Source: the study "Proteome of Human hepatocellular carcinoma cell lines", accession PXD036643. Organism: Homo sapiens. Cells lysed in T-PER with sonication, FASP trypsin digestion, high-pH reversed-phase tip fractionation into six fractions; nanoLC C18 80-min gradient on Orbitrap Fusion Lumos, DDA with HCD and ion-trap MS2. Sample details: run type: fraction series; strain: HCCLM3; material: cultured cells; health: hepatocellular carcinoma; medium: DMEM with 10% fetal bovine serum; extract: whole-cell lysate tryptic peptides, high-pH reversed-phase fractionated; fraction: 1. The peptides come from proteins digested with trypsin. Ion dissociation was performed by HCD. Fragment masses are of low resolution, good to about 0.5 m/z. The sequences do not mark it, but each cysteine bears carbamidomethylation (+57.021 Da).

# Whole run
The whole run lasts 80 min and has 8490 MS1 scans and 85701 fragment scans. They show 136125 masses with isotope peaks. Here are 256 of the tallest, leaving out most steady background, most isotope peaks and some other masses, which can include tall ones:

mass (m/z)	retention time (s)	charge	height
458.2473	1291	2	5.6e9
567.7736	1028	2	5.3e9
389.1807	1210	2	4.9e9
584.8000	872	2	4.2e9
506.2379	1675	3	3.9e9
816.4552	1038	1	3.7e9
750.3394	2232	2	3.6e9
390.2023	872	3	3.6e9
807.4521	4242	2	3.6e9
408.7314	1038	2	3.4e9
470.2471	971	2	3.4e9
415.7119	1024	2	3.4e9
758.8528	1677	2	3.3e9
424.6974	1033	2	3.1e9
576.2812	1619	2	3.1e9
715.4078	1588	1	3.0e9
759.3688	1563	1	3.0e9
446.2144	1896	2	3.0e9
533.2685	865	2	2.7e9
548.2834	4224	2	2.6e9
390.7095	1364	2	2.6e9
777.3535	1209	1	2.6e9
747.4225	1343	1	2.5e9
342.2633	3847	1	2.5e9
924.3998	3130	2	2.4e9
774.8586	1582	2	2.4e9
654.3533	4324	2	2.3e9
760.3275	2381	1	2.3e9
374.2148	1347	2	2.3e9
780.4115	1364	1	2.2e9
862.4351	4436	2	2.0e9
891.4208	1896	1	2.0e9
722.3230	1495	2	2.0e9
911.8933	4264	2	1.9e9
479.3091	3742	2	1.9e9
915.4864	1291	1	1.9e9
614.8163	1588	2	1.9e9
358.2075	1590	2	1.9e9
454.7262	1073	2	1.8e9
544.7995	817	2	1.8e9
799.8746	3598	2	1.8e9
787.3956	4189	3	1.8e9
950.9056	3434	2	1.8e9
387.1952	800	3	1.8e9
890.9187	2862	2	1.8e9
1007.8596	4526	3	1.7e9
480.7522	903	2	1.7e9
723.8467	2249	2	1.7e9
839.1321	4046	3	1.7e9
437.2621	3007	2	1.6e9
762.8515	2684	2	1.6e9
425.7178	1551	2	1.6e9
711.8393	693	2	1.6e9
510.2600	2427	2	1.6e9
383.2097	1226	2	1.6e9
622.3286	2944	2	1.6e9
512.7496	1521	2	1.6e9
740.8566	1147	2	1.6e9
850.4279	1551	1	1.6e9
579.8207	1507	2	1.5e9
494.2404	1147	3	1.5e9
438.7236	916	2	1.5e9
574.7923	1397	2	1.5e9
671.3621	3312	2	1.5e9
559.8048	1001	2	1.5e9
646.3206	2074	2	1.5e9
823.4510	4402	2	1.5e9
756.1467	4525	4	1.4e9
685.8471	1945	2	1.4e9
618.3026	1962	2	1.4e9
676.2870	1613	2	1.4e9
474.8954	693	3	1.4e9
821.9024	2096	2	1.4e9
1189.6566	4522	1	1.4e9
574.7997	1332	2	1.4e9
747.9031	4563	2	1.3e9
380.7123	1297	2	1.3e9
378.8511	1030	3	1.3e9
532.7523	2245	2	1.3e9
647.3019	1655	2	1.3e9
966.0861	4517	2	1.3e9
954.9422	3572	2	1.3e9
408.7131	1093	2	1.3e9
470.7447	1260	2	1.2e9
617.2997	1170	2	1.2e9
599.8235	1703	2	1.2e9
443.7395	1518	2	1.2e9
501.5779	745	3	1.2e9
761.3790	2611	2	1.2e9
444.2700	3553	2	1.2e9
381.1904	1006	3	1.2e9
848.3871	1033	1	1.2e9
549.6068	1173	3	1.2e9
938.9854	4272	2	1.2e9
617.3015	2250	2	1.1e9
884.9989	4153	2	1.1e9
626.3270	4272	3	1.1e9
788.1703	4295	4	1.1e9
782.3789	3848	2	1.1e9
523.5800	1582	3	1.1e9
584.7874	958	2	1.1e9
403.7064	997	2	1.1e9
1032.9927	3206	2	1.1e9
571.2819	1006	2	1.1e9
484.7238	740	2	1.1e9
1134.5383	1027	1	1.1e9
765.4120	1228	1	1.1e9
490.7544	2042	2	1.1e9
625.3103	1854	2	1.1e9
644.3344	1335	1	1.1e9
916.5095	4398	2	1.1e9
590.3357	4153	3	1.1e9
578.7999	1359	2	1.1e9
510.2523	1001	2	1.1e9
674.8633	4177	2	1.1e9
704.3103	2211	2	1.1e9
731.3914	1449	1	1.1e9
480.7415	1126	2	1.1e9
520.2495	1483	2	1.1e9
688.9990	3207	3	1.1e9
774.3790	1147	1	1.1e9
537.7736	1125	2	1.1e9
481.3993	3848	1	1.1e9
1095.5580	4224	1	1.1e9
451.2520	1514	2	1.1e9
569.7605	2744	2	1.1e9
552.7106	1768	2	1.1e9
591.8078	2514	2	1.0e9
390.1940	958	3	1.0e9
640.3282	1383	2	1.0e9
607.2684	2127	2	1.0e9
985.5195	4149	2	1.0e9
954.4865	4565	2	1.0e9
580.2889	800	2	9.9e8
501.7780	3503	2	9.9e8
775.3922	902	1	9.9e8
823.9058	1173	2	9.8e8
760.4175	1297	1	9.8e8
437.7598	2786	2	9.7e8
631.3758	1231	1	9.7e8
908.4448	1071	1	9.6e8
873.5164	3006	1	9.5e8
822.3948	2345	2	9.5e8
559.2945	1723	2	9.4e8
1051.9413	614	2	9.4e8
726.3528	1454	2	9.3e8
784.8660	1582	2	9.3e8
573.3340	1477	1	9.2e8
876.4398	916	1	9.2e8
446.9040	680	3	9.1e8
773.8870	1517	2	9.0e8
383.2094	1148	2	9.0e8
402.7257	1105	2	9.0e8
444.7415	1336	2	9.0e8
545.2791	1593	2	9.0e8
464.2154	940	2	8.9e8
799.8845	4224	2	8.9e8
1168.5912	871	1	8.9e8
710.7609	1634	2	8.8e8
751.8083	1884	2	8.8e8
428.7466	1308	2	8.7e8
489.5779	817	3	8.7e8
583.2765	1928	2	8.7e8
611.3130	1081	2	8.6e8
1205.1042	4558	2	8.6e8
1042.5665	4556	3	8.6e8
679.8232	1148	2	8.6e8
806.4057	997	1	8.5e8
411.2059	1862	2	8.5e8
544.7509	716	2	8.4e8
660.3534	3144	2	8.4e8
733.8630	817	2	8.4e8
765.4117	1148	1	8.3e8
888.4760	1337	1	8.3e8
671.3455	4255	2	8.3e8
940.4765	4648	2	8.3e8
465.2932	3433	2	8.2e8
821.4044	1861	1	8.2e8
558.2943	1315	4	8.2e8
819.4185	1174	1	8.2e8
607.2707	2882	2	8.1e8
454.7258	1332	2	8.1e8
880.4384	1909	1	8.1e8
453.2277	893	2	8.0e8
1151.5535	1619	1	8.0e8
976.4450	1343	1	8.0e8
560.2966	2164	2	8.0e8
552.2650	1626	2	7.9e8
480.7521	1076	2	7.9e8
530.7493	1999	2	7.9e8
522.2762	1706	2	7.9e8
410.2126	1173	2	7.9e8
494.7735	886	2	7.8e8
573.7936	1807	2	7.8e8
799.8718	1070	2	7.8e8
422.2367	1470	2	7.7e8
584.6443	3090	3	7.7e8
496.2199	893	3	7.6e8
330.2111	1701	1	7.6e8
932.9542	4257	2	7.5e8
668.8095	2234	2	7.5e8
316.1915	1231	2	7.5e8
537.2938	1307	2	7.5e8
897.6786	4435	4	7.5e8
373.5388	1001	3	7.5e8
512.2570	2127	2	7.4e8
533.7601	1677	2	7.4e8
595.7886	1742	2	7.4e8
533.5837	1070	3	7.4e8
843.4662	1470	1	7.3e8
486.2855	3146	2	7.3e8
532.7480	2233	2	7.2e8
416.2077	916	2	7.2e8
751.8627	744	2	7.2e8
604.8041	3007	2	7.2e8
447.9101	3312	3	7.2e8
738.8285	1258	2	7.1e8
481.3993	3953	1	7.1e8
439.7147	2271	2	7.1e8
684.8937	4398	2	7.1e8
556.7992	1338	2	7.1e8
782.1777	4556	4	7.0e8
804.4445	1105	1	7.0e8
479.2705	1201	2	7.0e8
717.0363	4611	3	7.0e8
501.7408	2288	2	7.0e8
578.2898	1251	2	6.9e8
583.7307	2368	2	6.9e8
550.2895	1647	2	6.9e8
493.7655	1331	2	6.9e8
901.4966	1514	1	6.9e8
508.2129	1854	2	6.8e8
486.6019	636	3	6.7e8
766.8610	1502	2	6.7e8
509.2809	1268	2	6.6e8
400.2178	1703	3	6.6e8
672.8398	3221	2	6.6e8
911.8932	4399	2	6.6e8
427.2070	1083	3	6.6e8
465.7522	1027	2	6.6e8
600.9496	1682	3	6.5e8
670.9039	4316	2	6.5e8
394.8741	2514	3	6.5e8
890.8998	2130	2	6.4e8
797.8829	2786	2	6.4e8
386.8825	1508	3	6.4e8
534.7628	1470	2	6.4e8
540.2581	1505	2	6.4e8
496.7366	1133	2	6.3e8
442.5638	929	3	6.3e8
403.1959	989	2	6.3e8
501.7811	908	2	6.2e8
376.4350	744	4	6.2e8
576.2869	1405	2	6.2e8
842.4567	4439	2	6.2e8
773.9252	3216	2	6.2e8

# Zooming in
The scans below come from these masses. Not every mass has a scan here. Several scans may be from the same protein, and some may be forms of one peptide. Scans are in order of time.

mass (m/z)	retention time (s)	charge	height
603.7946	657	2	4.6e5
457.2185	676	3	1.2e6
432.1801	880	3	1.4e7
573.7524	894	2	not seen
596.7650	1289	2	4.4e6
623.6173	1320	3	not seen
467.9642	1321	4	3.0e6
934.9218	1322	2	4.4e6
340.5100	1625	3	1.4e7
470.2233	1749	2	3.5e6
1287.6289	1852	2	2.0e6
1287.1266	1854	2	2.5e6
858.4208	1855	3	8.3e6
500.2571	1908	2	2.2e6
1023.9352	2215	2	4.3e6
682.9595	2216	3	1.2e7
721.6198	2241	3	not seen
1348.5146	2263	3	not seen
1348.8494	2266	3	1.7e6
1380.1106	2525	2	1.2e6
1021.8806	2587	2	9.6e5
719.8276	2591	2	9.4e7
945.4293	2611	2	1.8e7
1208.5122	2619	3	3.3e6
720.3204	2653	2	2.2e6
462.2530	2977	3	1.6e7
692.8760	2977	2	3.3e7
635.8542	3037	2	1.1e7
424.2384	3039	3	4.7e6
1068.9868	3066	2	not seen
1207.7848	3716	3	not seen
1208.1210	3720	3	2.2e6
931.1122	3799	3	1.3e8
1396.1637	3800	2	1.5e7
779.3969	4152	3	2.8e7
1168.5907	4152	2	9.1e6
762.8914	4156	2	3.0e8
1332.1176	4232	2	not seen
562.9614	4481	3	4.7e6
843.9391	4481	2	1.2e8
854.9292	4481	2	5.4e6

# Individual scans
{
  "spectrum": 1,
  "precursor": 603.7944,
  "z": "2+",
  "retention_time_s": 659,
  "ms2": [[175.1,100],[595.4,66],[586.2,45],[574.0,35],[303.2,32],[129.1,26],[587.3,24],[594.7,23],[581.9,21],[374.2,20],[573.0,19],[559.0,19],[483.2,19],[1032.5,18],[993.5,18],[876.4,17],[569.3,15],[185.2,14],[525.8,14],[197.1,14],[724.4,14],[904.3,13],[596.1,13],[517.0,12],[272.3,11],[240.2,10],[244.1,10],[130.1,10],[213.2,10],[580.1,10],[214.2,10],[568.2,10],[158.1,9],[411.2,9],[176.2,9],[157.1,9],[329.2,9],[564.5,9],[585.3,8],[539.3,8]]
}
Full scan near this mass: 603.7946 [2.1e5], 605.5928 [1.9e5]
Rank 1: GRGPDEYEKR 0.99
From: ER degradation-enhancing alpha-mannosidase-like protein 1 (EDEM1, Q92611)
Interpreted peaks: [(175.1, "y1"), (303.2, "y2"), (724.4, "y5"), (993.5, "y8"), (483.2, "b5"), (904.3, "b8"), (1032.5, "b9"), (157.1, "y1-H2O"), (158.1, "y1-NH3"), (197.1, "b2-NH3"), (876.4, "a8"), (594.7, "precursor-H2O++")]

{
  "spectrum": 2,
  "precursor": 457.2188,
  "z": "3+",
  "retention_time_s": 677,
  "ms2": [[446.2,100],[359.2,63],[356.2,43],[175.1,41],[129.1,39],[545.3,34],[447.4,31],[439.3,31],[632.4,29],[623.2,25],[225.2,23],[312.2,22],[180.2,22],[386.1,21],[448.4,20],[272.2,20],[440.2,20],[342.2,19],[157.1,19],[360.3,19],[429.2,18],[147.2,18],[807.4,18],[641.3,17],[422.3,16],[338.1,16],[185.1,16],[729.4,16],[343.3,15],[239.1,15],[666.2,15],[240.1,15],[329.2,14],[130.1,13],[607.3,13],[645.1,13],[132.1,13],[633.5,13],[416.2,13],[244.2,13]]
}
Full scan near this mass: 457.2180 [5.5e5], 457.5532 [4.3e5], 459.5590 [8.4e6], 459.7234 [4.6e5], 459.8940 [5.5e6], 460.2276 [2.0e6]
Rank 1: NQSHSSPSVSPSR 0.99
From: E3 ubiquitin-protein ligase RBBP6 (RBBP6, Q7Z6E9)
Interpreted peaks: [(175.1, "y1"), (359.2, "y3"), (180.2, "y3++"), (446.2, "y4"), (545.3, "y5"), (632.4, "y6"), (729.4, "y7"), (641.3, "b6"), (356.2, "y7-H2O++"), (623.2, "b6-H2O"), (807.4, "b8-H2O"), (439.3, "a4"), (225.2, "b2-H2O or b4-H2O++"), (312.2, "b3-H2O or b6-H2O++"), (360.3, "y3 M+1"), (447.4, "y4 M+1"), (633.5, "y6 M+1")]

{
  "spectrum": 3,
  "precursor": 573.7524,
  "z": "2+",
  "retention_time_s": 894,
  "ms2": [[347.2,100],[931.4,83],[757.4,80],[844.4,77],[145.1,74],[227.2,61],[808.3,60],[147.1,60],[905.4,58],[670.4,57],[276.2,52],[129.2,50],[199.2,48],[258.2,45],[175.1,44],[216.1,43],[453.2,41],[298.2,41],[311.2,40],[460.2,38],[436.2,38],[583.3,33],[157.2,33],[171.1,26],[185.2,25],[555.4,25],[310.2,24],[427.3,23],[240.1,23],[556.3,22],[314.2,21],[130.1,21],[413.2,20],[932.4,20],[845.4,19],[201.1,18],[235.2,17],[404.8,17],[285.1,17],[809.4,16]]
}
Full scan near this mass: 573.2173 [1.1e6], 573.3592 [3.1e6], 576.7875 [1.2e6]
Rank 1: SGASSSSFSSSR 0.99
From: ATP-dependent RNA helicase DDX3X (DDX3X, O00571)
Interpreted peaks: [(175.1, "y1"), (436.2, "y4"), (583.3, "y5"), (670.4, "y6"), (757.4, "y7"), (844.4, "y8"), (931.4, "y9"), (145.1, "b2"), (216.1, "b3"), (157.2, "y1-H2O"), (285.1, "b4-H2O"), (845.4, "y8 M+1"), (932.4, "y9 M+1")]

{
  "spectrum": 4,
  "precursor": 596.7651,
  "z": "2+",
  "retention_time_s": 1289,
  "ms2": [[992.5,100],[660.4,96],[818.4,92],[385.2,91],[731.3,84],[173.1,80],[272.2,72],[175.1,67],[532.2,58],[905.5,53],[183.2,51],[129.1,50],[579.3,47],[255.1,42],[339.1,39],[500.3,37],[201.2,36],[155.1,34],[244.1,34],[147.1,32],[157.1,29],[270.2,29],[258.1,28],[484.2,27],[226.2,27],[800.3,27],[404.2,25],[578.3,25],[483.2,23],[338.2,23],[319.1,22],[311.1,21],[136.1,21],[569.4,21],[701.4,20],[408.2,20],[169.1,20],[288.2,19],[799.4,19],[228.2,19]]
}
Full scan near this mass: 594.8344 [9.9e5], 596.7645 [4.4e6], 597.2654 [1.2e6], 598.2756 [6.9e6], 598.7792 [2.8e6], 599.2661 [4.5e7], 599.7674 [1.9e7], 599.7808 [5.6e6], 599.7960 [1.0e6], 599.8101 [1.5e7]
Rank 1: EASSSACDLPR 0.99
From: 2-aminoethanethiol dioxygenase (ADO, Q96SZ5)
Interpreted peaks: [(175.1, "y1"), (272.2, "y2"), (385.2, "y3"), (500.3, "y4"), (660.4, "y5"), (731.3, "y6"), (818.4, "y7"), (905.5, "y8"), (992.5, "y9"), (532.2, "y10++"), (201.2, "b2"), (288.2, "b3"), (157.1, "y1-H2O"), (483.2, "y4-NH3"), (800.3, "y7-H2O"), (270.2, "b3-H2O"), (173.1, "a2")]

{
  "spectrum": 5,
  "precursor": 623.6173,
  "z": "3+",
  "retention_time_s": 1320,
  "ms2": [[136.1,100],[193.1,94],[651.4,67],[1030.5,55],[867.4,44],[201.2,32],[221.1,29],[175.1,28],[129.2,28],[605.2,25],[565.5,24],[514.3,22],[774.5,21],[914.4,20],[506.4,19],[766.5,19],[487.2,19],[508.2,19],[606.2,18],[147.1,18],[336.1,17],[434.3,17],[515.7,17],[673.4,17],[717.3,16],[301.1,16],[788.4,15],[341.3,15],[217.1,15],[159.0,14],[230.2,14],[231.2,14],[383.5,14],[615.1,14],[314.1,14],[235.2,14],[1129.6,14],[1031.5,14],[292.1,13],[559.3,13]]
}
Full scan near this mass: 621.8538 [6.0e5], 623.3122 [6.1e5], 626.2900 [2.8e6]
Rank 1: GYTSDSEVYTDHGRPGK 0.99
From: Golgi-specific brefeldin A-resistance guanine nucleotide exchange factor 1 (GBF1, Q92538)
Interpreted peaks: [(147.1, "y1"), (301.1, "y3"), (514.3, "y5"), (651.4, "y6"), (766.5, "y7"), (867.4, "y8"), (434.3, "y8++"), (1030.5, "y9"), (515.7, "y9++"), (1129.6, "y10"), (565.5, "y10++"), (673.4, "y12++"), (774.5, "y14++"), (221.1, "b2"), (129.2, "y1-H2O"), (193.1, "a2"), (136.1, "immonium Y"), (1031.5, "y9 M+1")]

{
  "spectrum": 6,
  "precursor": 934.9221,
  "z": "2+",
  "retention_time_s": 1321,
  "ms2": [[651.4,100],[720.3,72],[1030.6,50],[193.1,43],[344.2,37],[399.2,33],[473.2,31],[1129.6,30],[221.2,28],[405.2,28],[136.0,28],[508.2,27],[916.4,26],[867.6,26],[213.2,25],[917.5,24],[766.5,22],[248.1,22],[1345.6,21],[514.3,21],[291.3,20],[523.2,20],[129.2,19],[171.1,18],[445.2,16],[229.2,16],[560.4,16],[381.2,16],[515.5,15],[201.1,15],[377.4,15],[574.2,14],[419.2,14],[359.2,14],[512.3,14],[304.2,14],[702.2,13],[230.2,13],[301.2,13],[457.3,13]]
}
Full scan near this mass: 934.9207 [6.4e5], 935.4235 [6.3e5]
Same neutral mass as scan 5, at another charge and at about the same time. Shared peaks include scan 5's b2, y3, y5, y6, y7, y8, y9 and y10.
Rank 1: GYTSDSEVYTDHGRPGK 0.99
From: Golgi-specific brefeldin A-resistance guanine nucleotide exchange factor 1 (GBF1, Q92538)
Interpreted peaks: [(301.2, "y3"), (457.3, "y4"), (514.3, "y5"), (651.4, "y6"), (766.5, "y7"), (867.6, "y8"), (1030.6, "y9"), (1129.6, "y10"), (1345.6, "y12"), (221.2, "b2"), (129.2, "y1-H2O"), (304.2, "b3-H2O"), (193.1, "a2"), (381.2, "a4"), (136.0, "immonium Y")]

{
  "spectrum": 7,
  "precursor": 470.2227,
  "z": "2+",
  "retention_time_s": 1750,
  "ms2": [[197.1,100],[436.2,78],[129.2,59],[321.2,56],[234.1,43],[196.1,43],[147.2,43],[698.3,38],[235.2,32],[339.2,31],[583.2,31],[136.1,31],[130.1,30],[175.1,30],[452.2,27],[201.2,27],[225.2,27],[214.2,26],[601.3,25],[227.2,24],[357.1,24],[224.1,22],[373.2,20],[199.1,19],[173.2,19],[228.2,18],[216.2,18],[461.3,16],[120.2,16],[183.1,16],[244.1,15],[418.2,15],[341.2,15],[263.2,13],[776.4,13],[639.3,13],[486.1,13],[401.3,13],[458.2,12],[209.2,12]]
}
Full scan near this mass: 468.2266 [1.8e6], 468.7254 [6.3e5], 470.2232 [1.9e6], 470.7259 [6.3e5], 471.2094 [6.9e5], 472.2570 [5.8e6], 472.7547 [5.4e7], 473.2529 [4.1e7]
Rank 1: QLDFN[+0.9840]SSK 0.99
From: Coatomer subunit alpha (COPA, P53621)
Interpreted peaks: [(147.2, "y1"), (234.1, "y2"), (321.2, "y3"), (436.2, "y4"), (583.2, "y5"), (698.3, "y6"), (357.1, "b3"), (129.2, "y1-H2O"), (216.2, "y2-H2O"), (224.1, "b2-H2O"), (225.2, "b2-NH3"), (339.2, "b3-H2O"), (486.1, "b4-H2O"), (601.3, "b5-H2O"), (214.2, "a2"), (461.3, "precursor-H2O++"), (120.2, "immonium F")]

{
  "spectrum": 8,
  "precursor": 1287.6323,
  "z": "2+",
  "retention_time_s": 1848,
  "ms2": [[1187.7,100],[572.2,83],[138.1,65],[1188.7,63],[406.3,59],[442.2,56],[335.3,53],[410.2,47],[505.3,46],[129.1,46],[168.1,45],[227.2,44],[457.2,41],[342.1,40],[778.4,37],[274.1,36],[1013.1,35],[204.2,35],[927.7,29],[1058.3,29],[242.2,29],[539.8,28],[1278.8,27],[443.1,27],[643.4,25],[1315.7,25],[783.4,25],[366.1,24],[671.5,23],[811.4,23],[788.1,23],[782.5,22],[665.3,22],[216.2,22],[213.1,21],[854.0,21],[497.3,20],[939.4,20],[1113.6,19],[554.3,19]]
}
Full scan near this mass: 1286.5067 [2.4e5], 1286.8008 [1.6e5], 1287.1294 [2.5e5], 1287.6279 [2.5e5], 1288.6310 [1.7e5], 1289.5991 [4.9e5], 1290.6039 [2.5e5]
Rank 1: QESDPEDDDVKKPALQSSVVATSK via the M+1 peak 0.90
From: Pinin (PNN, Q9H307)
Interpreted peaks: [(335.3, "y3"), (406.3, "y4"), (505.3, "y5"), (778.4, "y8"), (1187.7, "y12"), (1315.7, "y13"), (129.1, "y1-H2O"), (216.2, "y2-H2O"), (442.2, "b4-H2O"), (1188.7, "y12 M+1")]

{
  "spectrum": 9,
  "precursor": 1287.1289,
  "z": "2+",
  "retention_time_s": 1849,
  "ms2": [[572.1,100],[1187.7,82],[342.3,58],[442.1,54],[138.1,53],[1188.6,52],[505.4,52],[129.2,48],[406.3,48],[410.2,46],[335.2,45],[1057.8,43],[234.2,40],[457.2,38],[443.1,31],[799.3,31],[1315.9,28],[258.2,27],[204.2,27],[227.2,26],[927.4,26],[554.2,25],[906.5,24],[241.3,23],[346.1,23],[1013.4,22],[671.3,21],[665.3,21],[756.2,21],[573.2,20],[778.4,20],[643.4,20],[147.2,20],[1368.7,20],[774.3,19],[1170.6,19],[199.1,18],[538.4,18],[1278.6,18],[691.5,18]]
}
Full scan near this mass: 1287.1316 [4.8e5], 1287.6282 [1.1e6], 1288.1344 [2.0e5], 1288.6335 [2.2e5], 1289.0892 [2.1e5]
Rank 1: QESDPEDDDVKKPALQSSVVATSK 0.99
From: Pinin (PNN, Q9H307)
Interpreted peaks: [(147.2, "y1"), (234.2, "y2"), (335.2, "y3"), (406.3, "y4"), (505.4, "y5"), (691.5, "y7"), (778.4, "y8"), (906.5, "y9"), (1187.7, "y12"), (1315.9, "y13"), (1057.8, "y20++"), (258.2, "b2"), (129.2, "y1-H2O"), (241.3, "b2-NH3"), (442.1, "b4-H2O"), (1013.4, "b9-H2O"), (1368.7, "b12-H2O"), (1170.6, "b22++ or y12-NH3"), (1188.6, "y12 M+1")]

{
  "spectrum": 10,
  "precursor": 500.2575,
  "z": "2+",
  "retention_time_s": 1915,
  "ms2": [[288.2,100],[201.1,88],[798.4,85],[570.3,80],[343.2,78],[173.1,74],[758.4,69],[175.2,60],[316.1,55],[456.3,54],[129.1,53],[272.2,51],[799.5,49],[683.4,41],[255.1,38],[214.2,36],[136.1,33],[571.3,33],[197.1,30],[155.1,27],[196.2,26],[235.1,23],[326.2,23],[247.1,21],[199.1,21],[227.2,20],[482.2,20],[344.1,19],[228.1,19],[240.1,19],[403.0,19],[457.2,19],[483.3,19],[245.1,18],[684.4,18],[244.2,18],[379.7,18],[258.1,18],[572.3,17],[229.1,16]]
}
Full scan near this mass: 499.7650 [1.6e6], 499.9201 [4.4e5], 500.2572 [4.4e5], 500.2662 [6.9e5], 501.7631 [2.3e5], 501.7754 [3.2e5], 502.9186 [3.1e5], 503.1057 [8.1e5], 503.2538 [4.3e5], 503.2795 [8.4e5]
Rank 1: AEDLN[+0.9840]IAPR 0.95
From: 2-aminoethanethiol dioxygenase (ADO, Q96SZ5)
Interpreted peaks: [(175.2, "y1"), (272.2, "y2"), (343.2, "y3"), (456.3, "y4"), (571.3, "y5"), (684.4, "y6"), (799.5, "y7"), (201.1, "b2"), (316.1, "b3"), (326.2, "y3-NH3"), (173.1, "a2"), (288.2, "a3"), (457.2, "y4 M+1")]

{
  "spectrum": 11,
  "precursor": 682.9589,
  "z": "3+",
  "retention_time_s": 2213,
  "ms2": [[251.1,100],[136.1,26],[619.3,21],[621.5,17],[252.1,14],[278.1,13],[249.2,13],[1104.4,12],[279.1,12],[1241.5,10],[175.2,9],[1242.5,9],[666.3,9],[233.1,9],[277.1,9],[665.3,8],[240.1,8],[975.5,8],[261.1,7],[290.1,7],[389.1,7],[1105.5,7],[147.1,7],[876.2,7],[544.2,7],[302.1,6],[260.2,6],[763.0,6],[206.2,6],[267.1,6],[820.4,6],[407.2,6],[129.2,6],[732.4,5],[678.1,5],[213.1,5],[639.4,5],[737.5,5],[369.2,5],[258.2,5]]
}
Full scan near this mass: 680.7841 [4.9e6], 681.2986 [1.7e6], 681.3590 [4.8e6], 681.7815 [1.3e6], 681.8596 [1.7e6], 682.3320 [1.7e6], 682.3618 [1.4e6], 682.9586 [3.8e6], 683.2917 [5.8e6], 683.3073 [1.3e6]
Rank 1: DYEDGILHENETSHEMK 0.99
From: Protein mono-ADP-ribosyltransferase PARP4 (PARP4, Q9UKK3)
Interpreted peaks: [(147.1, "y1"), (278.1, "y2"), (407.2, "y3"), (544.2, "y4"), (732.4, "y6"), (975.5, "y8"), (1104.4, "y9"), (1241.5, "y10"), (621.5, "y10++"), (763.0, "y13++"), (820.4, "y14++"), (129.2, "y1-H2O"), (260.2, "y2-H2O"), (389.1, "y3-H2O"), (251.1, "a2"), (665.3, "a6"), (136.1, "immonium Y"), (1105.5, "y9 M+1"), (1242.5, "y10 M+1")]

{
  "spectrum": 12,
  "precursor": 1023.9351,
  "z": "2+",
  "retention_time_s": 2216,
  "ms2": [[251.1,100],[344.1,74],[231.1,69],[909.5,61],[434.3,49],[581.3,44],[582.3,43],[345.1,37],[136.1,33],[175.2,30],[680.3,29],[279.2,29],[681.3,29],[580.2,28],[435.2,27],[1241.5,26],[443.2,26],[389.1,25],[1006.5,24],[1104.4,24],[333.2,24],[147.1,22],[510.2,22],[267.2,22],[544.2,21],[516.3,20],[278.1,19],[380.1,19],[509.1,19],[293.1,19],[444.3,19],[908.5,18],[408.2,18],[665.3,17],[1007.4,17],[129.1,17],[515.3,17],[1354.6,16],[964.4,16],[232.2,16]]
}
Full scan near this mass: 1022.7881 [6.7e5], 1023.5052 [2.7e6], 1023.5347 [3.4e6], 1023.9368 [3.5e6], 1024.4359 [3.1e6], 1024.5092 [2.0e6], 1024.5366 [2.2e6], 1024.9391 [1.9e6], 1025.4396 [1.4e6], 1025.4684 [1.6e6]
The same neutral mass as scan 11, at another charge and at about the same time. Shared peaks include scan 11's y1, y2, y4, y9 and y10.
Rank 1: DYEDGILHENETSHEMK 0.99
From: Protein mono-ADP-ribosyltransferase PARP4 (PARP4, Q9UKK3)
Interpreted peaks: [(147.1, "y1"), (278.1, "y2"), (544.2, "y4"), (1104.4, "y9"), (1241.5, "y10"), (1354.6, "y11"), (279.2, "b2"), (408.2, "b3"), (580.2, "b5"), (129.1, "y1-H2O"), (389.1, "y3-H2O"), (251.1, "a2"), (380.1, "a3"), (665.3, "a6"), (136.1, "immonium Y")]

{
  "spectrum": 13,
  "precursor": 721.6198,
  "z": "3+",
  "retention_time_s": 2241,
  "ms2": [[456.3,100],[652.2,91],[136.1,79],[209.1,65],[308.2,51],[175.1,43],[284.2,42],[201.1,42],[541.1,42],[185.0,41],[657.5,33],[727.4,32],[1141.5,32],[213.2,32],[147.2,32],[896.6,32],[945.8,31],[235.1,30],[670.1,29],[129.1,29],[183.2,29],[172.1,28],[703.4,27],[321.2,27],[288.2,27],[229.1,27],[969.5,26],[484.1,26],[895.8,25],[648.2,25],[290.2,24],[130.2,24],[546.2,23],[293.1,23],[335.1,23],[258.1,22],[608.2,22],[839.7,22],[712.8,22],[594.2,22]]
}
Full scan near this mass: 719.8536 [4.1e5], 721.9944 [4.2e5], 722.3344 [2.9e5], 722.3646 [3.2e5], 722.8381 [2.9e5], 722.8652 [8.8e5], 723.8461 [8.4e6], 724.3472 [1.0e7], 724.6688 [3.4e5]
Rank 1: unassigned

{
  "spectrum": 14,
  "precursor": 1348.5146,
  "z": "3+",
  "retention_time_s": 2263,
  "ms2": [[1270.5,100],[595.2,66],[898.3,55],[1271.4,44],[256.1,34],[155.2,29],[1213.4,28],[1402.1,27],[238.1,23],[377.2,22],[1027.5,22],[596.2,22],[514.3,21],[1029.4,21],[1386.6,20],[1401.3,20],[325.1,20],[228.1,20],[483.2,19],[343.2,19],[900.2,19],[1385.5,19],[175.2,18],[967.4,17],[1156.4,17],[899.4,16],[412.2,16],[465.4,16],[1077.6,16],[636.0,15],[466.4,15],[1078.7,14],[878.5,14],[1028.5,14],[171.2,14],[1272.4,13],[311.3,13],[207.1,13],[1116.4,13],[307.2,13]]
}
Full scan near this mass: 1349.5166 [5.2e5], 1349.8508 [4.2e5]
Rank 1: TSPGTSSAYTSDSPGSYHNEEDEEEDGGEEGMDEQYR via the M+1 peak 0.85 / TSPGTSSAYTSDSPGSYHN[+0.9840]EEDEEEDGGEEGMDEQYR 0.05
From: Nucleus accumbens-associated protein 1 (NACC1, Q96RE7)
Interpreted peaks under the best match: [(175.2, "y1"), (595.2, "y4"), (898.3, "y7"), (1027.5, "y8"), (514.3, "y8++"), (1156.4, "y9"), (1213.4, "y10"), (1270.5, "y11"), (636.0, "y11++"), (1385.5, "y12"), (1401.3, "y24++"), (343.2, "b4"), (171.2, "b2-H2O"), (325.1, "b4-H2O"), (596.2, "y4 M+1"), (899.4, "y7 M+1"), (1028.5, "y8 M+1"), (1271.4, "y11 M+1")]

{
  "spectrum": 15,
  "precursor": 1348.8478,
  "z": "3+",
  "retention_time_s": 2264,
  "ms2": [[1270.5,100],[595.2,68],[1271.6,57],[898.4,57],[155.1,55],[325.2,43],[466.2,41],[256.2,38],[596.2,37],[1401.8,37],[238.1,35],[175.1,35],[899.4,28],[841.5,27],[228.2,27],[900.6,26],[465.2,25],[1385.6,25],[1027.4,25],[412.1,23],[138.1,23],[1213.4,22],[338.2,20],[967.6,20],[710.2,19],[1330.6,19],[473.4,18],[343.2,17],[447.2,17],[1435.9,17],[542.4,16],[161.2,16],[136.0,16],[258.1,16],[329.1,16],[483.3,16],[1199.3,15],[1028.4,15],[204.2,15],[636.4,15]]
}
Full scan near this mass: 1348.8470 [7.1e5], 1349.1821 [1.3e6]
Rank 1: TSPGTSSAYTSDSPGSYHN[+0.9840]EEDEEEDGGEEGMDEQYR via the M+1 peak 0.75 / TSPGTSSAYTSDSPGSYHNEEDEEEDGGEEGMDEQYR via the M+2 peak 0.15
From: Nucleus accumbens-associated protein 1 (NACC1, Q96RE7)
Interpreted peaks under the best match: [(175.1, "y1"), (338.2, "y2"), (466.2, "y3"), (595.2, "y4"), (710.2, "y5"), (841.5, "y6"), (898.4, "y7"), (1027.4, "y8"), (1213.4, "y10"), (1270.5, "y11"), (1385.6, "y12"), (1199.3, "y20++"), (1401.8, "y24++"), (343.2, "b4"), (325.2, "b4-H2O"), (161.2, "a2"), (258.1, "a3"), (136.0, "immonium Y"), (899.4, "y7 M+1"), (1028.4, "y8 M+1"), (1271.6, "y11 M+1")]

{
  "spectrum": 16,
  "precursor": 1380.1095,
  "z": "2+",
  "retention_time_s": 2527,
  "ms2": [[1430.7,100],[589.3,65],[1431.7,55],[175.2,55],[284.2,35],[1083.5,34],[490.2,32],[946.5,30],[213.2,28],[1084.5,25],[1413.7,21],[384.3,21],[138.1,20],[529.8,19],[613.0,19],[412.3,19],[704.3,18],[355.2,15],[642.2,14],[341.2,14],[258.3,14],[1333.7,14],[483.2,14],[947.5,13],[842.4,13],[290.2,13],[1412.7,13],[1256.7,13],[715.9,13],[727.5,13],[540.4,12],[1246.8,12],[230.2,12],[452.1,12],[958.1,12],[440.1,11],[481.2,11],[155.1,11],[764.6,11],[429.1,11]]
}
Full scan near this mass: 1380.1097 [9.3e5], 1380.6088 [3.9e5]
Rank 1: ADAPDAGAQSDSELPSYHQNDVSLDR via the M+1 peak 0.90
From: Golgi-specific brefeldin A-resistance guanine nucleotide exchange factor 1 (GBF1, Q92538)
Interpreted peaks: [(175.2, "y1"), (290.2, "y2"), (490.2, "y4"), (589.3, "y5"), (704.3, "y6"), (946.5, "y8"), (1083.5, "y9"), (1246.8, "y10"), (1333.7, "y11"), (1430.7, "y12"), (258.3, "b3"), (355.2, "b4"), (1412.7, "y12-H2O"), (1413.7, "y12-NH3"), (452.1, "b5-H2O"), (230.2, "a3"), (947.5, "y8 M+1"), (1084.5, "y9 M+1"), (1431.7, "y12 M+1")]

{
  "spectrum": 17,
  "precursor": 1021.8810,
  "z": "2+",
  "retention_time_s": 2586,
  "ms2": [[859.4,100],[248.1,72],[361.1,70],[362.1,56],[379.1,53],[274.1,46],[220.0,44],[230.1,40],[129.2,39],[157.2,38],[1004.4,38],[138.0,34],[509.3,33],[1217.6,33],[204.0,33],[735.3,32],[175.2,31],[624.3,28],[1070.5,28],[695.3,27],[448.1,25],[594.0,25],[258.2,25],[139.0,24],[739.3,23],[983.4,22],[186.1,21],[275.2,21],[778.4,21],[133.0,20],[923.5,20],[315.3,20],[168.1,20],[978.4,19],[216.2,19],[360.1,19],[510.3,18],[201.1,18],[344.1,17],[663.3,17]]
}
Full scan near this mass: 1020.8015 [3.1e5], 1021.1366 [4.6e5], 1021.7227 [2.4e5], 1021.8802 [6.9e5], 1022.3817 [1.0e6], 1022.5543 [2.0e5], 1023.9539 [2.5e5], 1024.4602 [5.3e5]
Rank 1: CSMSSSADFSDEDDFSQK 0.99
From: Isoform 6 of Dystonin (DST, Q03001-11)
Interpreted peaks: [(275.2, "y2"), (509.3, "y4"), (624.3, "y5"), (739.3, "y6"), (983.4, "y8"), (1070.5, "y9"), (1217.6, "y10"), (248.1, "b2"), (379.1, "b3"), (258.2, "y2-NH3"), (344.1, "y3-H2O"), (230.1, "b2-H2O"), (361.1, "b3-H2O"), (448.1, "b4-H2O"), (133.0, "a1"), (220.0, "a2")]

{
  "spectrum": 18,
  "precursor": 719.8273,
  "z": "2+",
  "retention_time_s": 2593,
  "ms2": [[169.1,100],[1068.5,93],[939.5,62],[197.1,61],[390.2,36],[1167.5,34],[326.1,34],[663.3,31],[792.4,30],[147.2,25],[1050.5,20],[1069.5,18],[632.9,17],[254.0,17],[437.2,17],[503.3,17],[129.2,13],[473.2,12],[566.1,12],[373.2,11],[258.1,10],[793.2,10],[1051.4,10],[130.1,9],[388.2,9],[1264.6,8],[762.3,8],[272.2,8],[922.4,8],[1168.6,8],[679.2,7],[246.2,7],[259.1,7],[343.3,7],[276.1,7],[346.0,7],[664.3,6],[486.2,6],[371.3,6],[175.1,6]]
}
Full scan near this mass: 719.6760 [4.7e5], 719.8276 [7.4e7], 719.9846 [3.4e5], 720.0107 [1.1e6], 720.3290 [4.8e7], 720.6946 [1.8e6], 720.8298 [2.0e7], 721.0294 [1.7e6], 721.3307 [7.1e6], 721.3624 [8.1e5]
Rank 1: SSPVEFECINEK 0.99
From: Copine-3 (CPNE3, O75131)
Interpreted peaks: [(276.1, "y2"), (390.2, "y3"), (503.3, "y4"), (663.3, "y5"), (792.4, "y6"), (939.5, "y7"), (1068.5, "y8"), (1167.5, "y9"), (1264.6, "y10"), (632.9, "y10++"), (175.1, "b2"), (272.2, "b3"), (371.3, "b4"), (129.2, "y1-H2O"), (258.1, "y2-H2O"), (373.2, "y3-NH3"), (486.2, "y4-NH3"), (922.4, "y7-NH3"), (1050.5, "y8-H2O"), (254.0, "b3-H2O"), (343.3, "a4"), (147.2, "y1 or a2"), (664.3, "y5 M+1"), (1069.5, "y8 M+1"), (1168.6, "y9 M+1")]

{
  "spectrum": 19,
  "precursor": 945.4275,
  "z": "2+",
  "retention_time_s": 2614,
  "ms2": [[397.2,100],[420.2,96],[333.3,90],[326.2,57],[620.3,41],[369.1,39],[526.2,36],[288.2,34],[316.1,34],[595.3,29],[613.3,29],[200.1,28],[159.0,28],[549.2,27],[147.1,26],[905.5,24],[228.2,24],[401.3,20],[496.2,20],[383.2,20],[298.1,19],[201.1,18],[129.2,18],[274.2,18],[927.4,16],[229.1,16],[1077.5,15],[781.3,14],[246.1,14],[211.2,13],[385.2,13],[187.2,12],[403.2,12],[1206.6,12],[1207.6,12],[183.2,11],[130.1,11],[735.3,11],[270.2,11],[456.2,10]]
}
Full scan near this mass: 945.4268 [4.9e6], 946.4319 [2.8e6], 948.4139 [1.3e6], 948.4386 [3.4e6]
Rank 1: N[+0.9840]LVGALDEGDGESAAGSGGGR 0.75
From: Ankyrin repeat domain-containing protein SOWAHC (SOWAHC, Q53LP3), if the peptide is right
Interpreted peaks: [(905.5, "y11"), (1077.5, "y13"), (1206.6, "y14"), (385.2, "b4"), (456.2, "b5"), (211.2, "b2-H2O")]

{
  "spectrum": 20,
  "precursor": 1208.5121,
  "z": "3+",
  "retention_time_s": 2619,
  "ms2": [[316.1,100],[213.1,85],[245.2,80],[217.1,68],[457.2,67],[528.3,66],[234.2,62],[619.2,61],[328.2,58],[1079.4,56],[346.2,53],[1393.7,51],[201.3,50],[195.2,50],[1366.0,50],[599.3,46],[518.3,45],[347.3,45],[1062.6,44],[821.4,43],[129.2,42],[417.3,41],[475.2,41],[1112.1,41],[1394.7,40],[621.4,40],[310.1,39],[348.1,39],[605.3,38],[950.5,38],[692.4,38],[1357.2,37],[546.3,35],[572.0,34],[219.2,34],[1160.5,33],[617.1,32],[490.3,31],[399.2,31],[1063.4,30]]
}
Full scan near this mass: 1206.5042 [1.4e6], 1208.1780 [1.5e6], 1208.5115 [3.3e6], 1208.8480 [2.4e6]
Rank 1: ETDEAAFEPDYNESDSESNVSVKEEESSGNISK via the M+1 peak 0.85
From: E3 ubiquitin-protein ligase RBBP6 (RBBP6, Q7Z6E9)
Interpreted peaks: [(234.2, "y2"), (347.3, "y3"), (518.3, "y5"), (605.3, "y6"), (692.4, "y7"), (821.4, "y8"), (950.5, "y9"), (1079.4, "y10"), (1393.7, "y13"), (1366.0, "y25++"), (346.2, "b3"), (475.2, "b4"), (546.3, "b5"), (129.2, "y1-H2O"), (213.1, "b2-H2O"), (328.2, "b3-H2O"), (457.2, "b4-H2O"), (599.3, "b6-H2O"), (1394.7, "y13 M+1")]

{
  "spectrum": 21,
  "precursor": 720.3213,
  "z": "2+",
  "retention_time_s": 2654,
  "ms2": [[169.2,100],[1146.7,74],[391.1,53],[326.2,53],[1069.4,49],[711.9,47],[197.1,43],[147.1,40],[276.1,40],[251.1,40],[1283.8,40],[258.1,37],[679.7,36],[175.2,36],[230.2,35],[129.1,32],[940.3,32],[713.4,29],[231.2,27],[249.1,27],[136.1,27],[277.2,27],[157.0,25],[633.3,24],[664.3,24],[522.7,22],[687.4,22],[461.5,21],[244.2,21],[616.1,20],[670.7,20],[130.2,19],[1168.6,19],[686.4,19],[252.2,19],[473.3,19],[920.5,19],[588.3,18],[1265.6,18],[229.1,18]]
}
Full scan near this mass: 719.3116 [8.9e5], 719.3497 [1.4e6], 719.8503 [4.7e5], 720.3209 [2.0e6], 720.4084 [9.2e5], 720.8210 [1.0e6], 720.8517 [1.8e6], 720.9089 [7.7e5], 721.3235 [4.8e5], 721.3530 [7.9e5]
Relative to scan 18, the neutral mass is about 0.99 Da heavier. Recurring here: that scan's b2, y2 and y10++.
Rank 1: SSPVEFECIN[+0.9840]EK 0.99
From: Copine-3 (CPNE3, O75131)
Interpreted peaks: [(147.1, "y1"), (276.1, "y2"), (391.1, "y3"), (664.3, "y5"), (940.3, "y7"), (1069.4, "y8"), (1168.6, "y9"), (1265.6, "y10"), (633.3, "y10++"), (175.2, "b2"), (129.1, "y1-H2O"), (258.1, "y2-H2O"), (157.0, "b2-H2O"), (244.2, "a3")]

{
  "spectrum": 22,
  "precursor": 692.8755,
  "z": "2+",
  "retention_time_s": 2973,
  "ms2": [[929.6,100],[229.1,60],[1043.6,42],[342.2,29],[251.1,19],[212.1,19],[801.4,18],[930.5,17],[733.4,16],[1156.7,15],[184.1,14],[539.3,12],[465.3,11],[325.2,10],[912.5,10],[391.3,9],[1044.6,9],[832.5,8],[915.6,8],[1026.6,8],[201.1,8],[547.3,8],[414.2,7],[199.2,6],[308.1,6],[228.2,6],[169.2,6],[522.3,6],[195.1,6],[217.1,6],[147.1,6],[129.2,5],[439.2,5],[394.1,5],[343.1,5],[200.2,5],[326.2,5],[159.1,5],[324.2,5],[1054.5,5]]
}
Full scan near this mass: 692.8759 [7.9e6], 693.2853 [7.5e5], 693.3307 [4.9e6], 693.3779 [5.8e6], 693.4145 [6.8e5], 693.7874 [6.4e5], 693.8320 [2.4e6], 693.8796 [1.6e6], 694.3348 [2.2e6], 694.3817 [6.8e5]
Rank 1: NNLNPVWRPFK 0.99
From: Copine-3 (CPNE3, O75131)
Interpreted peaks: [(147.1, "y1"), (391.3, "y3"), (547.3, "y4"), (733.4, "y5"), (832.5, "y6"), (929.6, "y7"), (465.3, "y7++"), (1043.6, "y8"), (522.3, "y8++"), (1156.7, "y9"), (229.1, "b2"), (342.2, "b3"), (129.2, "y1-H2O"), (912.5, "y7-NH3"), (1026.6, "y8-NH3"), (212.1, "b2-NH3"), (324.2, "b3-H2O"), (325.2, "b3-NH3"), (439.2, "b4-NH3"), (201.1, "a2"), (159.1, "immonium W"), (930.5, "y7 M+1"), (1044.6, "y8 M+1")]

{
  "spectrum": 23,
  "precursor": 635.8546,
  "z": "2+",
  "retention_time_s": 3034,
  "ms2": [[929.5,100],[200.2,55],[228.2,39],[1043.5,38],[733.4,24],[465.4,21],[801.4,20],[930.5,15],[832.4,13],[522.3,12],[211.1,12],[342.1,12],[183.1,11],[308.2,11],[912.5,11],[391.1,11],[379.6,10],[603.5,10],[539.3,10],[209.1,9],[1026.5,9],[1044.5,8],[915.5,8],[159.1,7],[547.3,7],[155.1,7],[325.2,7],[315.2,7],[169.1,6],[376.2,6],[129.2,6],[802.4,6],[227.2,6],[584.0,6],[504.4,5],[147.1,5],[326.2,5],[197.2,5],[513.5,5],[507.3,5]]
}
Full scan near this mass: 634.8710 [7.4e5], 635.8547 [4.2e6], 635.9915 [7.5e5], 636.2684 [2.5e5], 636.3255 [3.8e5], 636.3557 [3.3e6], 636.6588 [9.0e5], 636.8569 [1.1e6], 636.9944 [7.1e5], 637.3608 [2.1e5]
Compared with scan 22, the neutral mass is about 114.04 Da lighter. The peaks in common include scan 22's y3, y4, y5, y6, y7, y7++, y8 and y8++. Moved by the same mass: scan 22's b3 to 228.2 (b2 here).
Rank 1: NLNPVWRPFK 0.99
From: Copine-3 (CPNE3, O75131)
Interpreted peaks: [(147.1, "y1"), (391.1, "y3"), (547.3, "y4"), (733.4, "y5"), (832.4, "y6"), (929.5, "y7"), (465.4, "y7++"), (1043.5, "y8"), (522.3, "y8++"), (228.2, "b2"), (342.1, "b3"), (129.2, "y1-H2O"), (912.5, "y7-NH3"), (1026.5, "y8-NH3"), (211.1, "b2-NH3"), (325.2, "b3-NH3"), (200.2, "a2"), (159.1, "immonium W"), (930.5, "y7 M+1"), (1044.5, "y8 M+1")]

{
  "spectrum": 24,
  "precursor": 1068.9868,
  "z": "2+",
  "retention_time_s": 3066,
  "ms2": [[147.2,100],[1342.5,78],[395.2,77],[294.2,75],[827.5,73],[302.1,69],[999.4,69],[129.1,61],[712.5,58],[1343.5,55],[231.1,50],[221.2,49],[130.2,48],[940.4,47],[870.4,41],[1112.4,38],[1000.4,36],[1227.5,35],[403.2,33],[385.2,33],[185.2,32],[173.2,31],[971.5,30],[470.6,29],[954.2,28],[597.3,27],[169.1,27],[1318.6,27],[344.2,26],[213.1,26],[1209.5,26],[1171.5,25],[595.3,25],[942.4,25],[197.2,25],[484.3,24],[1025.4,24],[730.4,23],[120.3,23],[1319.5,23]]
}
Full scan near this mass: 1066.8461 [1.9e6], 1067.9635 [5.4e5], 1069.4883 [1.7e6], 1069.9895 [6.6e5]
Rank 1: DDATPVRDEPMDAESITFK 0.99
From: E3 ubiquitin-protein ligase RBBP6 (RBBP6, Q7Z6E9)
Interpreted peaks: [(147.2, "y1"), (294.2, "y2"), (395.2, "y3"), (595.3, "y5"), (954.2, "y17++"), (231.1, "b2"), (302.1, "b3"), (403.2, "b4"), (870.4, "b8"), (999.4, "b9"), (1227.5, "b11"), (1342.5, "b12"), (129.1, "y1-H2O"), (213.1, "b2-H2O"), (385.2, "b4-H2O"), (1209.5, "b11-H2O"), (120.3, "immonium F"), (1000.4, "b9 M+1"), (1343.5, "b12 M+1")]

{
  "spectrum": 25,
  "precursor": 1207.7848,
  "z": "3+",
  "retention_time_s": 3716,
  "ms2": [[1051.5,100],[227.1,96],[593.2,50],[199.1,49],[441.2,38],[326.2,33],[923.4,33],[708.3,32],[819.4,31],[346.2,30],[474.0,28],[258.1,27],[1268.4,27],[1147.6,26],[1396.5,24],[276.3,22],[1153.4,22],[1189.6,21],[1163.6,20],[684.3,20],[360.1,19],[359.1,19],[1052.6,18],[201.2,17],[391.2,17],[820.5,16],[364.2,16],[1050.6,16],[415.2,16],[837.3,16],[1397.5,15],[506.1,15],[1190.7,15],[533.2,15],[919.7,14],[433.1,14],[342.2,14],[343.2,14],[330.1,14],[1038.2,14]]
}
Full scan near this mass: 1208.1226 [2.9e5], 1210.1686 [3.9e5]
Rank 1: FSEMMNNMGGDEDVDLPEVDGADDDSQDSDDEK 0.90
From: Prostaglandin E synthase 3 (PTGES3, Q15185)
Interpreted peaks: [(276.3, "y2"), (391.2, "y3"), (593.2, "y5"), (708.3, "y6"), (923.4, "y8"), (1038.2, "y9"), (1153.4, "y10"), (1268.4, "y11"), (1396.5, "y13"), (364.2, "b3"), (258.1, "y2-H2O"), (346.2, "b3-H2O"), (837.3, "b7-NH3"), (1397.5, "y13 M+1")]

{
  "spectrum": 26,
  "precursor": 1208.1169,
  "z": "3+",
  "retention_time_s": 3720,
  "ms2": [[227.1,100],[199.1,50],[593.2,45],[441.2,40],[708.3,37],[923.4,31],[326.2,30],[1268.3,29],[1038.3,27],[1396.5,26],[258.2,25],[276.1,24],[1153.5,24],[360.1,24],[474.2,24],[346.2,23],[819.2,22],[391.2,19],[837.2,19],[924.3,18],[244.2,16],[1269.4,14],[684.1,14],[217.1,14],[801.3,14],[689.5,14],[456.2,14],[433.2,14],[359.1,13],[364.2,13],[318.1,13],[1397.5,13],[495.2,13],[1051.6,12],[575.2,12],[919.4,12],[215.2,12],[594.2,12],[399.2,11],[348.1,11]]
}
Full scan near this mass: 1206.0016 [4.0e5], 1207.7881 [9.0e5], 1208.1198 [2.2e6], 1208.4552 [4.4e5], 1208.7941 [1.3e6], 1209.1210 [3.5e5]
Rank 1: FSEMMN[+0.9840]NMGGDEDVDLPEVDGADDDSQDSDDEK 0.45 / FSEMMNN[+0.9840]MGGDEDVDLPEVDGADDDSQDSDDEK 0.40
From: Prostaglandin E synthase 3 (PTGES3, Q15185)
Interpreted peaks under the best match: [(276.1, "y2"), (391.2, "y3"), (593.2, "y5"), (708.3, "y6"), (923.4, "y8"), (1038.3, "y9"), (1153.5, "y10"), (1268.3, "y11"), (1396.5, "y13"), (364.2, "b3"), (495.2, "b4"), (258.2, "y2-H2O"), (575.2, "y5-H2O"), (819.2, "y7-NH3"), (217.1, "b2-H2O"), (346.2, "b3-H2O"), (837.2, "b7-H2O or b15++"), (594.2, "y5 M+1"), (924.3, "y8 M+1"), (1269.4, "y11 M+1"), (1397.5, "y13 M+1")]

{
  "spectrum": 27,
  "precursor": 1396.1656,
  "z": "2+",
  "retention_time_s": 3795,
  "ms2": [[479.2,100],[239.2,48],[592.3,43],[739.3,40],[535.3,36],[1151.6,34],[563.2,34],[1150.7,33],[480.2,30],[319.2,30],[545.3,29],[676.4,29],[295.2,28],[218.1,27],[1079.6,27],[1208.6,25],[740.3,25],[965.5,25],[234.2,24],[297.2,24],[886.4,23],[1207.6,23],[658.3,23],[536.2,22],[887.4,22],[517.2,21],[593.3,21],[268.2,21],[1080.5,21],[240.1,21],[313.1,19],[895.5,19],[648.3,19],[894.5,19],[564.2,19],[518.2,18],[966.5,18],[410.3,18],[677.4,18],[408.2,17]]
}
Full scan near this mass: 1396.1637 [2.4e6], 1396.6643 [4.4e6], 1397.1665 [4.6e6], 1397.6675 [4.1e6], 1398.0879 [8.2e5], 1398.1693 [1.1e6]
Rank 1: HTGPGILSMANAGPNTNGSQFFICTAK 0.99
From: Peptidyl-prolyl cis-trans isomerase A (PPIA, P62937)
Interpreted peaks: [(218.1, "y2"), (319.2, "y3"), (479.2, "y4"), (592.3, "y5"), (739.3, "y6"), (886.4, "y7"), (239.2, "b2"), (563.2, "b6"), (676.4, "b7"), (894.5, "b9"), (965.5, "b10"), (1079.6, "b11"), (1150.7, "b12"), (1207.6, "b13"), (545.3, "b6-H2O"), (658.3, "b7-H2O"), (268.2, "a3"), (535.3, "a6"), (648.3, "a7"), (480.2, "y4 M+1"), (593.3, "y5 M+1"), (740.3, "y6 M+1"), (966.5, "b10 M+1"), (1080.5, "b11 M+1")]

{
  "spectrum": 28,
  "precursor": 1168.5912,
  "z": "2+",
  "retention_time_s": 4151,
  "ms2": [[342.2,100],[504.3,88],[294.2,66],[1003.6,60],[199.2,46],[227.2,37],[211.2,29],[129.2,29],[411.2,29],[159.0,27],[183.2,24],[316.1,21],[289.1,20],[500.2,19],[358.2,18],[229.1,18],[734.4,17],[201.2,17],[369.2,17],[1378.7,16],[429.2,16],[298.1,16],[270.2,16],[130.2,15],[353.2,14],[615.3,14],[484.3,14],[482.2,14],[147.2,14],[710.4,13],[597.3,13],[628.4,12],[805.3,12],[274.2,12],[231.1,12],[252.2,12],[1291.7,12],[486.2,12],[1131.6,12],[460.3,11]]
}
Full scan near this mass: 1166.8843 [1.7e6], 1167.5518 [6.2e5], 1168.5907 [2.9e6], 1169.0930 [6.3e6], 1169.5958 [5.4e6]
Rank 1: LLDLSWTESCKPTATEPLFK 0.99
From: Protein mono-ADP-ribosyltransferase PARP4 (PARP4, Q9UKK3)
Interpreted peaks: [(147.2, "y1"), (294.2, "y2"), (504.3, "y4"), (734.4, "y6"), (1003.6, "y9"), (1131.6, "y10"), (1291.7, "y11"), (1378.7, "y12"), (227.2, "b2"), (342.2, "b3"), (129.2, "y1-H2O"), (486.2, "y4-H2O"), (615.3, "y5-H2O"), (710.4, "b6-H2O"), (199.2, "a2"), (805.3, "y7 or y14++"), (159.0, "immonium W")]

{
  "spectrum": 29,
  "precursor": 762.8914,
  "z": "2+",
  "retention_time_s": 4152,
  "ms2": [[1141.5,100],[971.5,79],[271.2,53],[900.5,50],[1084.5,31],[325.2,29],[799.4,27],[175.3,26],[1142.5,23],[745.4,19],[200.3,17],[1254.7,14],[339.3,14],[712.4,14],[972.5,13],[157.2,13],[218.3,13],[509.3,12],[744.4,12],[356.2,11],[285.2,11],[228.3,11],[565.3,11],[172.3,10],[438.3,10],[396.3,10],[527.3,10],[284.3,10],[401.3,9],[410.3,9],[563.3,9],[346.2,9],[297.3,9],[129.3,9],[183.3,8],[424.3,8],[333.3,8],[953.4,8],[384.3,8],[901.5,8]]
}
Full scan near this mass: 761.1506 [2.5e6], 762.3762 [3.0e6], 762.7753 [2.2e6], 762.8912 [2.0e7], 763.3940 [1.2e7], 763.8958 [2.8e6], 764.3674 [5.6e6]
Rank 1: VGNLGLATSFFNER 0.99
From: ATP-dependent RNA helicase DDX3X (DDX3X, O00571)
Interpreted peaks: [(175.3, "y1"), (565.3, "y4"), (712.4, "y5"), (799.4, "y6"), (900.5, "y7"), (971.5, "y8"), (1084.5, "y9"), (1141.5, "y10"), (1254.7, "y11"), (157.2, "b2"), (271.2, "b3"), (384.3, "b4"), (401.3, "y3-NH3"), (953.4, "y8-H2O"), (424.3, "b5-NH3"), (356.2, "a4"), (901.5, "y7 M+1"), (972.5, "y8 M+1"), (1142.5, "y10 M+1")]

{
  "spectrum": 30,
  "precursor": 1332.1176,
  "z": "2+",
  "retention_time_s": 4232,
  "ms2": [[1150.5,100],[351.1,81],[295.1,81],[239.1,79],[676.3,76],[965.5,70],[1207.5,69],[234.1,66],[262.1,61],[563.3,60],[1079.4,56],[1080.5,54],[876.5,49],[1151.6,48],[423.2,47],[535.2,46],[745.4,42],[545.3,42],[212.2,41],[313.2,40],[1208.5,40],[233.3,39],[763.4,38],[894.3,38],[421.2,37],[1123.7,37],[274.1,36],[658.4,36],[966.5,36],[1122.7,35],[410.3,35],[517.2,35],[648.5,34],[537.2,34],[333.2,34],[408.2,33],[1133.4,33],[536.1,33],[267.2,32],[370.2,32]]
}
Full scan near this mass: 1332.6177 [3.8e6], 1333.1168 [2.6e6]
Relative to scan 27, the neutral mass is about 128.10 Da lighter. Recurring here: scan 27's b2, b6, b7, b9, b10, b11, b12 and b13. Moved by the same mass: scan 27's y4 to 351.1 (y3 here).
Rank 1: HTGPGILSMANAGPNTNGSQFFICTA 0.90
From: Peptidyl-prolyl cis-trans isomerase A (PPIA, P62937)
Interpreted peaks: [(351.1, "y3"), (239.1, "b2"), (563.3, "b6"), (676.3, "b7"), (763.4, "b8"), (894.3, "b9"), (965.5, "b10"), (1079.4, "b11"), (1150.5, "b12"), (1207.5, "b13"), (545.3, "b6-H2O"), (745.4, "b8-H2O"), (876.5, "b9-H2O"), (966.5, "b10 M+1"), (1151.6, "b12 M+1"), (1208.5, "b13 M+1")]

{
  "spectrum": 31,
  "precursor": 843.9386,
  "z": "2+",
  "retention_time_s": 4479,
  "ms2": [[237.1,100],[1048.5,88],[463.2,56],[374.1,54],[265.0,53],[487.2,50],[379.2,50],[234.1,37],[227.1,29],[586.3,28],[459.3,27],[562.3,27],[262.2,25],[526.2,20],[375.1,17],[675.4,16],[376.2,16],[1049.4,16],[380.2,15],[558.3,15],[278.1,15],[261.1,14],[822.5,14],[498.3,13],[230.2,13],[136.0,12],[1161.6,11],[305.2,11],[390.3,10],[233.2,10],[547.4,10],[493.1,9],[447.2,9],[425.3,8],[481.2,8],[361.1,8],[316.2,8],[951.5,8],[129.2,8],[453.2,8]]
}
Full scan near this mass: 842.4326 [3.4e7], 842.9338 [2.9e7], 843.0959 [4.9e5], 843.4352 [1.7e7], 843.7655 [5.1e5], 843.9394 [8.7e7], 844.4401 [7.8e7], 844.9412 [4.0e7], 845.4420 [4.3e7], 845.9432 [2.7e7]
Rank 1: TYNFLPEFLVSTQK 0.99
From: Leukocyte elastase inhibitor (SERPINB1, P30740)
Interpreted peaks: [(376.2, "y3"), (463.2, "y4"), (562.3, "y5"), (675.4, "y6"), (822.5, "y7"), (951.5, "y8"), (1048.5, "y9"), (1161.6, "y10"), (265.0, "b2"), (379.2, "b3"), (526.2, "b4"), (361.1, "b3-H2O"), (237.1, "a2"), (498.3, "a4"), (136.0, "immonium Y"), (380.2, "b3 M+1"), (1049.4, "y9 M+1")]

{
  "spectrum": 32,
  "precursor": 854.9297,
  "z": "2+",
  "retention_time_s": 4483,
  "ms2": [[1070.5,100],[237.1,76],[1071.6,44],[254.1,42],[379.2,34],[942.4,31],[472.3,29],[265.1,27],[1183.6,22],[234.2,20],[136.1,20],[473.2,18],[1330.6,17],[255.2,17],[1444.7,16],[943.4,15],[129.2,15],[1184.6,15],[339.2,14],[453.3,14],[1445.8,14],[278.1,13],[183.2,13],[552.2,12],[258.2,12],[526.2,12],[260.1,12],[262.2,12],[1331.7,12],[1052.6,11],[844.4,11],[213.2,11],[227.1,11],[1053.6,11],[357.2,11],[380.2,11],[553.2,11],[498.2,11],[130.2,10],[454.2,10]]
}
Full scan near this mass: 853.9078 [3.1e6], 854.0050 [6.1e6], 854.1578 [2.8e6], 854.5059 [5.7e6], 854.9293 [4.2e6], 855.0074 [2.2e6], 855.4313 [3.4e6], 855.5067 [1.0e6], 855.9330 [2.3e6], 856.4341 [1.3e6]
Rank 1: TYNFLPEFLVSTQK with a sodium ion in place of a proton (+21.982 Da); the site is not settled 0.40
From: Leukocyte elastase inhibitor (SERPINB1, P30740), if the peptide is right
Interpreted peaks: [(1070.5, "y9"), (1183.6, "y10"), (1330.6, "y11"), (1444.7, "y12"), (265.1, "b2"), (379.2, "b3"), (526.2, "b4"), (129.2, "y1-H2O"), (258.2, "y2-NH3"), (1052.6, "y9-H2O"), (237.1, "a2"), (498.2, "a4"), (136.1, "immonium Y"), (380.2, "b3 M+1"), (1071.6, "y9 M+1"), (1184.6, "y10 M+1"), (1331.7, "y11 M+1"), (1445.8, "y12 M+1")]

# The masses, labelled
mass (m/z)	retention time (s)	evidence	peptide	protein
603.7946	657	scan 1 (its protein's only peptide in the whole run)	GRGPDEYEKR	EDEM1 (rests on one peptide)
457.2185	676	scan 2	NQSHSSPSVSPSR	RBBP6
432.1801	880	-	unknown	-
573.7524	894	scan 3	SGASSSSFSSSR	DDX3X
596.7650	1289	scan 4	EASSSACDLPR	ADO
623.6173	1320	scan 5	GYTSDSEVYTDHGRPGK	GBF1
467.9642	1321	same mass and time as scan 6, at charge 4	GYTSDSEVYTDHGRPGK	GBF1
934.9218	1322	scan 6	GYTSDSEVYTDHGRPGK	GBF1
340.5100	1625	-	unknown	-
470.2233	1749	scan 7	QLDFN[+0.9840]SSK	COPA
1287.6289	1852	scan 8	QESDPEDDDVKKPALQSSVVATSK via the M+1 peak	PNN
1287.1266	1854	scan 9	QESDPEDDDVKKPALQSSVVATSK	PNN
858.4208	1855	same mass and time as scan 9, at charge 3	QESDPEDDDVKKPALQSSVVATSK	PNN
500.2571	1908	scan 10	AEDLN[+0.9840]IAPR	ADO
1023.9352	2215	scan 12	DYEDGILHENETSHEMK	PARP4
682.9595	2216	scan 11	DYEDGILHENETSHEMK	PARP4
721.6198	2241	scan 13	unknown	-
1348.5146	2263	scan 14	TSPGTSSAYTSDSPGSYHNEEDEEEDGGEEGMDEQYR via the M+1 peak	NACC1
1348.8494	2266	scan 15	TSPGTSSAYTSDSPGSYHN[+0.9840]EEDEEEDGGEEGMDEQYR via the M+1 peak (uncertain)	NACC1
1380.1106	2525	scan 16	ADAPDAGAQSDSELPSYHQNDVSLDR via the M+1 peak	GBF1
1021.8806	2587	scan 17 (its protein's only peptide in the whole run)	CSMSSSADFSDEDDFSQK	DST (rests on one peptide)
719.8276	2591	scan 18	SSPVEFECINEK	CPNE3
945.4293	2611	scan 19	N[+0.9840]LVGALDEGDGESAAGSGGGR (uncertain)	SOWAHC, if the peptide is right
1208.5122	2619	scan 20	ETDEAAFEPDYNESDSESNVSVKEEESSGNISK via the M+1 peak	RBBP6
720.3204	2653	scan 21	SSPVEFECIN[+0.9840]EK	CPNE3
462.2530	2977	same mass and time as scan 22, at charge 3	NNLNPVWRPFK	CPNE3
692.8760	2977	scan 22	NNLNPVWRPFK	CPNE3
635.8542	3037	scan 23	NLNPVWRPFK	CPNE3
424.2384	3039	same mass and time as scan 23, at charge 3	NLNPVWRPFK	CPNE3
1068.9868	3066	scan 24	DDATPVRDEPMDAESITFK	RBBP6
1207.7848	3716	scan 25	FSEMMNNMGGDEDVDLPEVDGADDDSQDSDDEK	PTGES3
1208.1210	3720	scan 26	FSEMMN[+0.9840]NMGGDEDVDLPEVDGADDDSQDSDDEK (uncertain)	PTGES3
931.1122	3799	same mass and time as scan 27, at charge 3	HTGPGILSMANAGPNTNGSQFFICTAK	PPIA
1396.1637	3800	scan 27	HTGPGILSMANAGPNTNGSQFFICTAK	PPIA
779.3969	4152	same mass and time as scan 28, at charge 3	LLDLSWTESCKPTATEPLFK	PARP4
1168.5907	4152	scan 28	LLDLSWTESCKPTATEPLFK	PARP4
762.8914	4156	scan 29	VGNLGLATSFFNER	DDX3X
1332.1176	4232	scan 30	HTGPGILSMANAGPNTNGSQFFICTA	PPIA
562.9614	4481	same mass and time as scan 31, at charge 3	TYNFLPEFLVSTQK	SERPINB1
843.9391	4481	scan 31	TYNFLPEFLVSTQK	SERPINB1
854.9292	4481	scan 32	TYNFLPEFLVSTQK plus a sodium ion in place of a proton (+21.982 Da), site not determined (only a guess)	SERPINB1, if the peptide is right

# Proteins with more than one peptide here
- Scans 2, 20 and 24: 3 peptides of E3 ubiquitin-protein ligase RBBP6 (RBBP6, Q7Z6E9). These scans cover residues 981-999, 1631-1663 and 1690-1702 of its 1792 residues.
- Scans 3 and 29: 2 peptides of ATP-dependent RNA helicase DDX3X (DDX3X, O00571). These scans cover residues 535-548 and 606-617 of its 662 residues.
- Scans 4 and 10: 2 peptides of 2-aminoethanethiol dioxygenase (ADO, Q96SZ5). These scans cover residues 63-71 and 233-243 of its 270 residues.
- Scans 5, 6 and 16: 2 peptides of Golgi-specific brefeldin A-resistance guanine nucleotide exchange factor 1 (GBF1, Q92538). These scans cover residues 1290-1332 of its 1860 residues.
- Scans 11, 12 and 28: 2 peptides of Protein mono-ADP-ribosyltransferase PARP4 (PARP4, Q9UKK3). These scans cover residues 1135-1151 and 1284-1303 of its 1724 residues.
- Scans 18, 21, 22 and 23: 3 peptides of Copine-3 (CPNE3, O75131). These scans cover residues 185-195 and 242-253 of its 537 residues.
- Scans 27 and 30: 2 peptides of Peptidyl-prolyl cis-trans isomerase A (PPIA, P62937). These scans cover residues 92-118 of its 165 residues.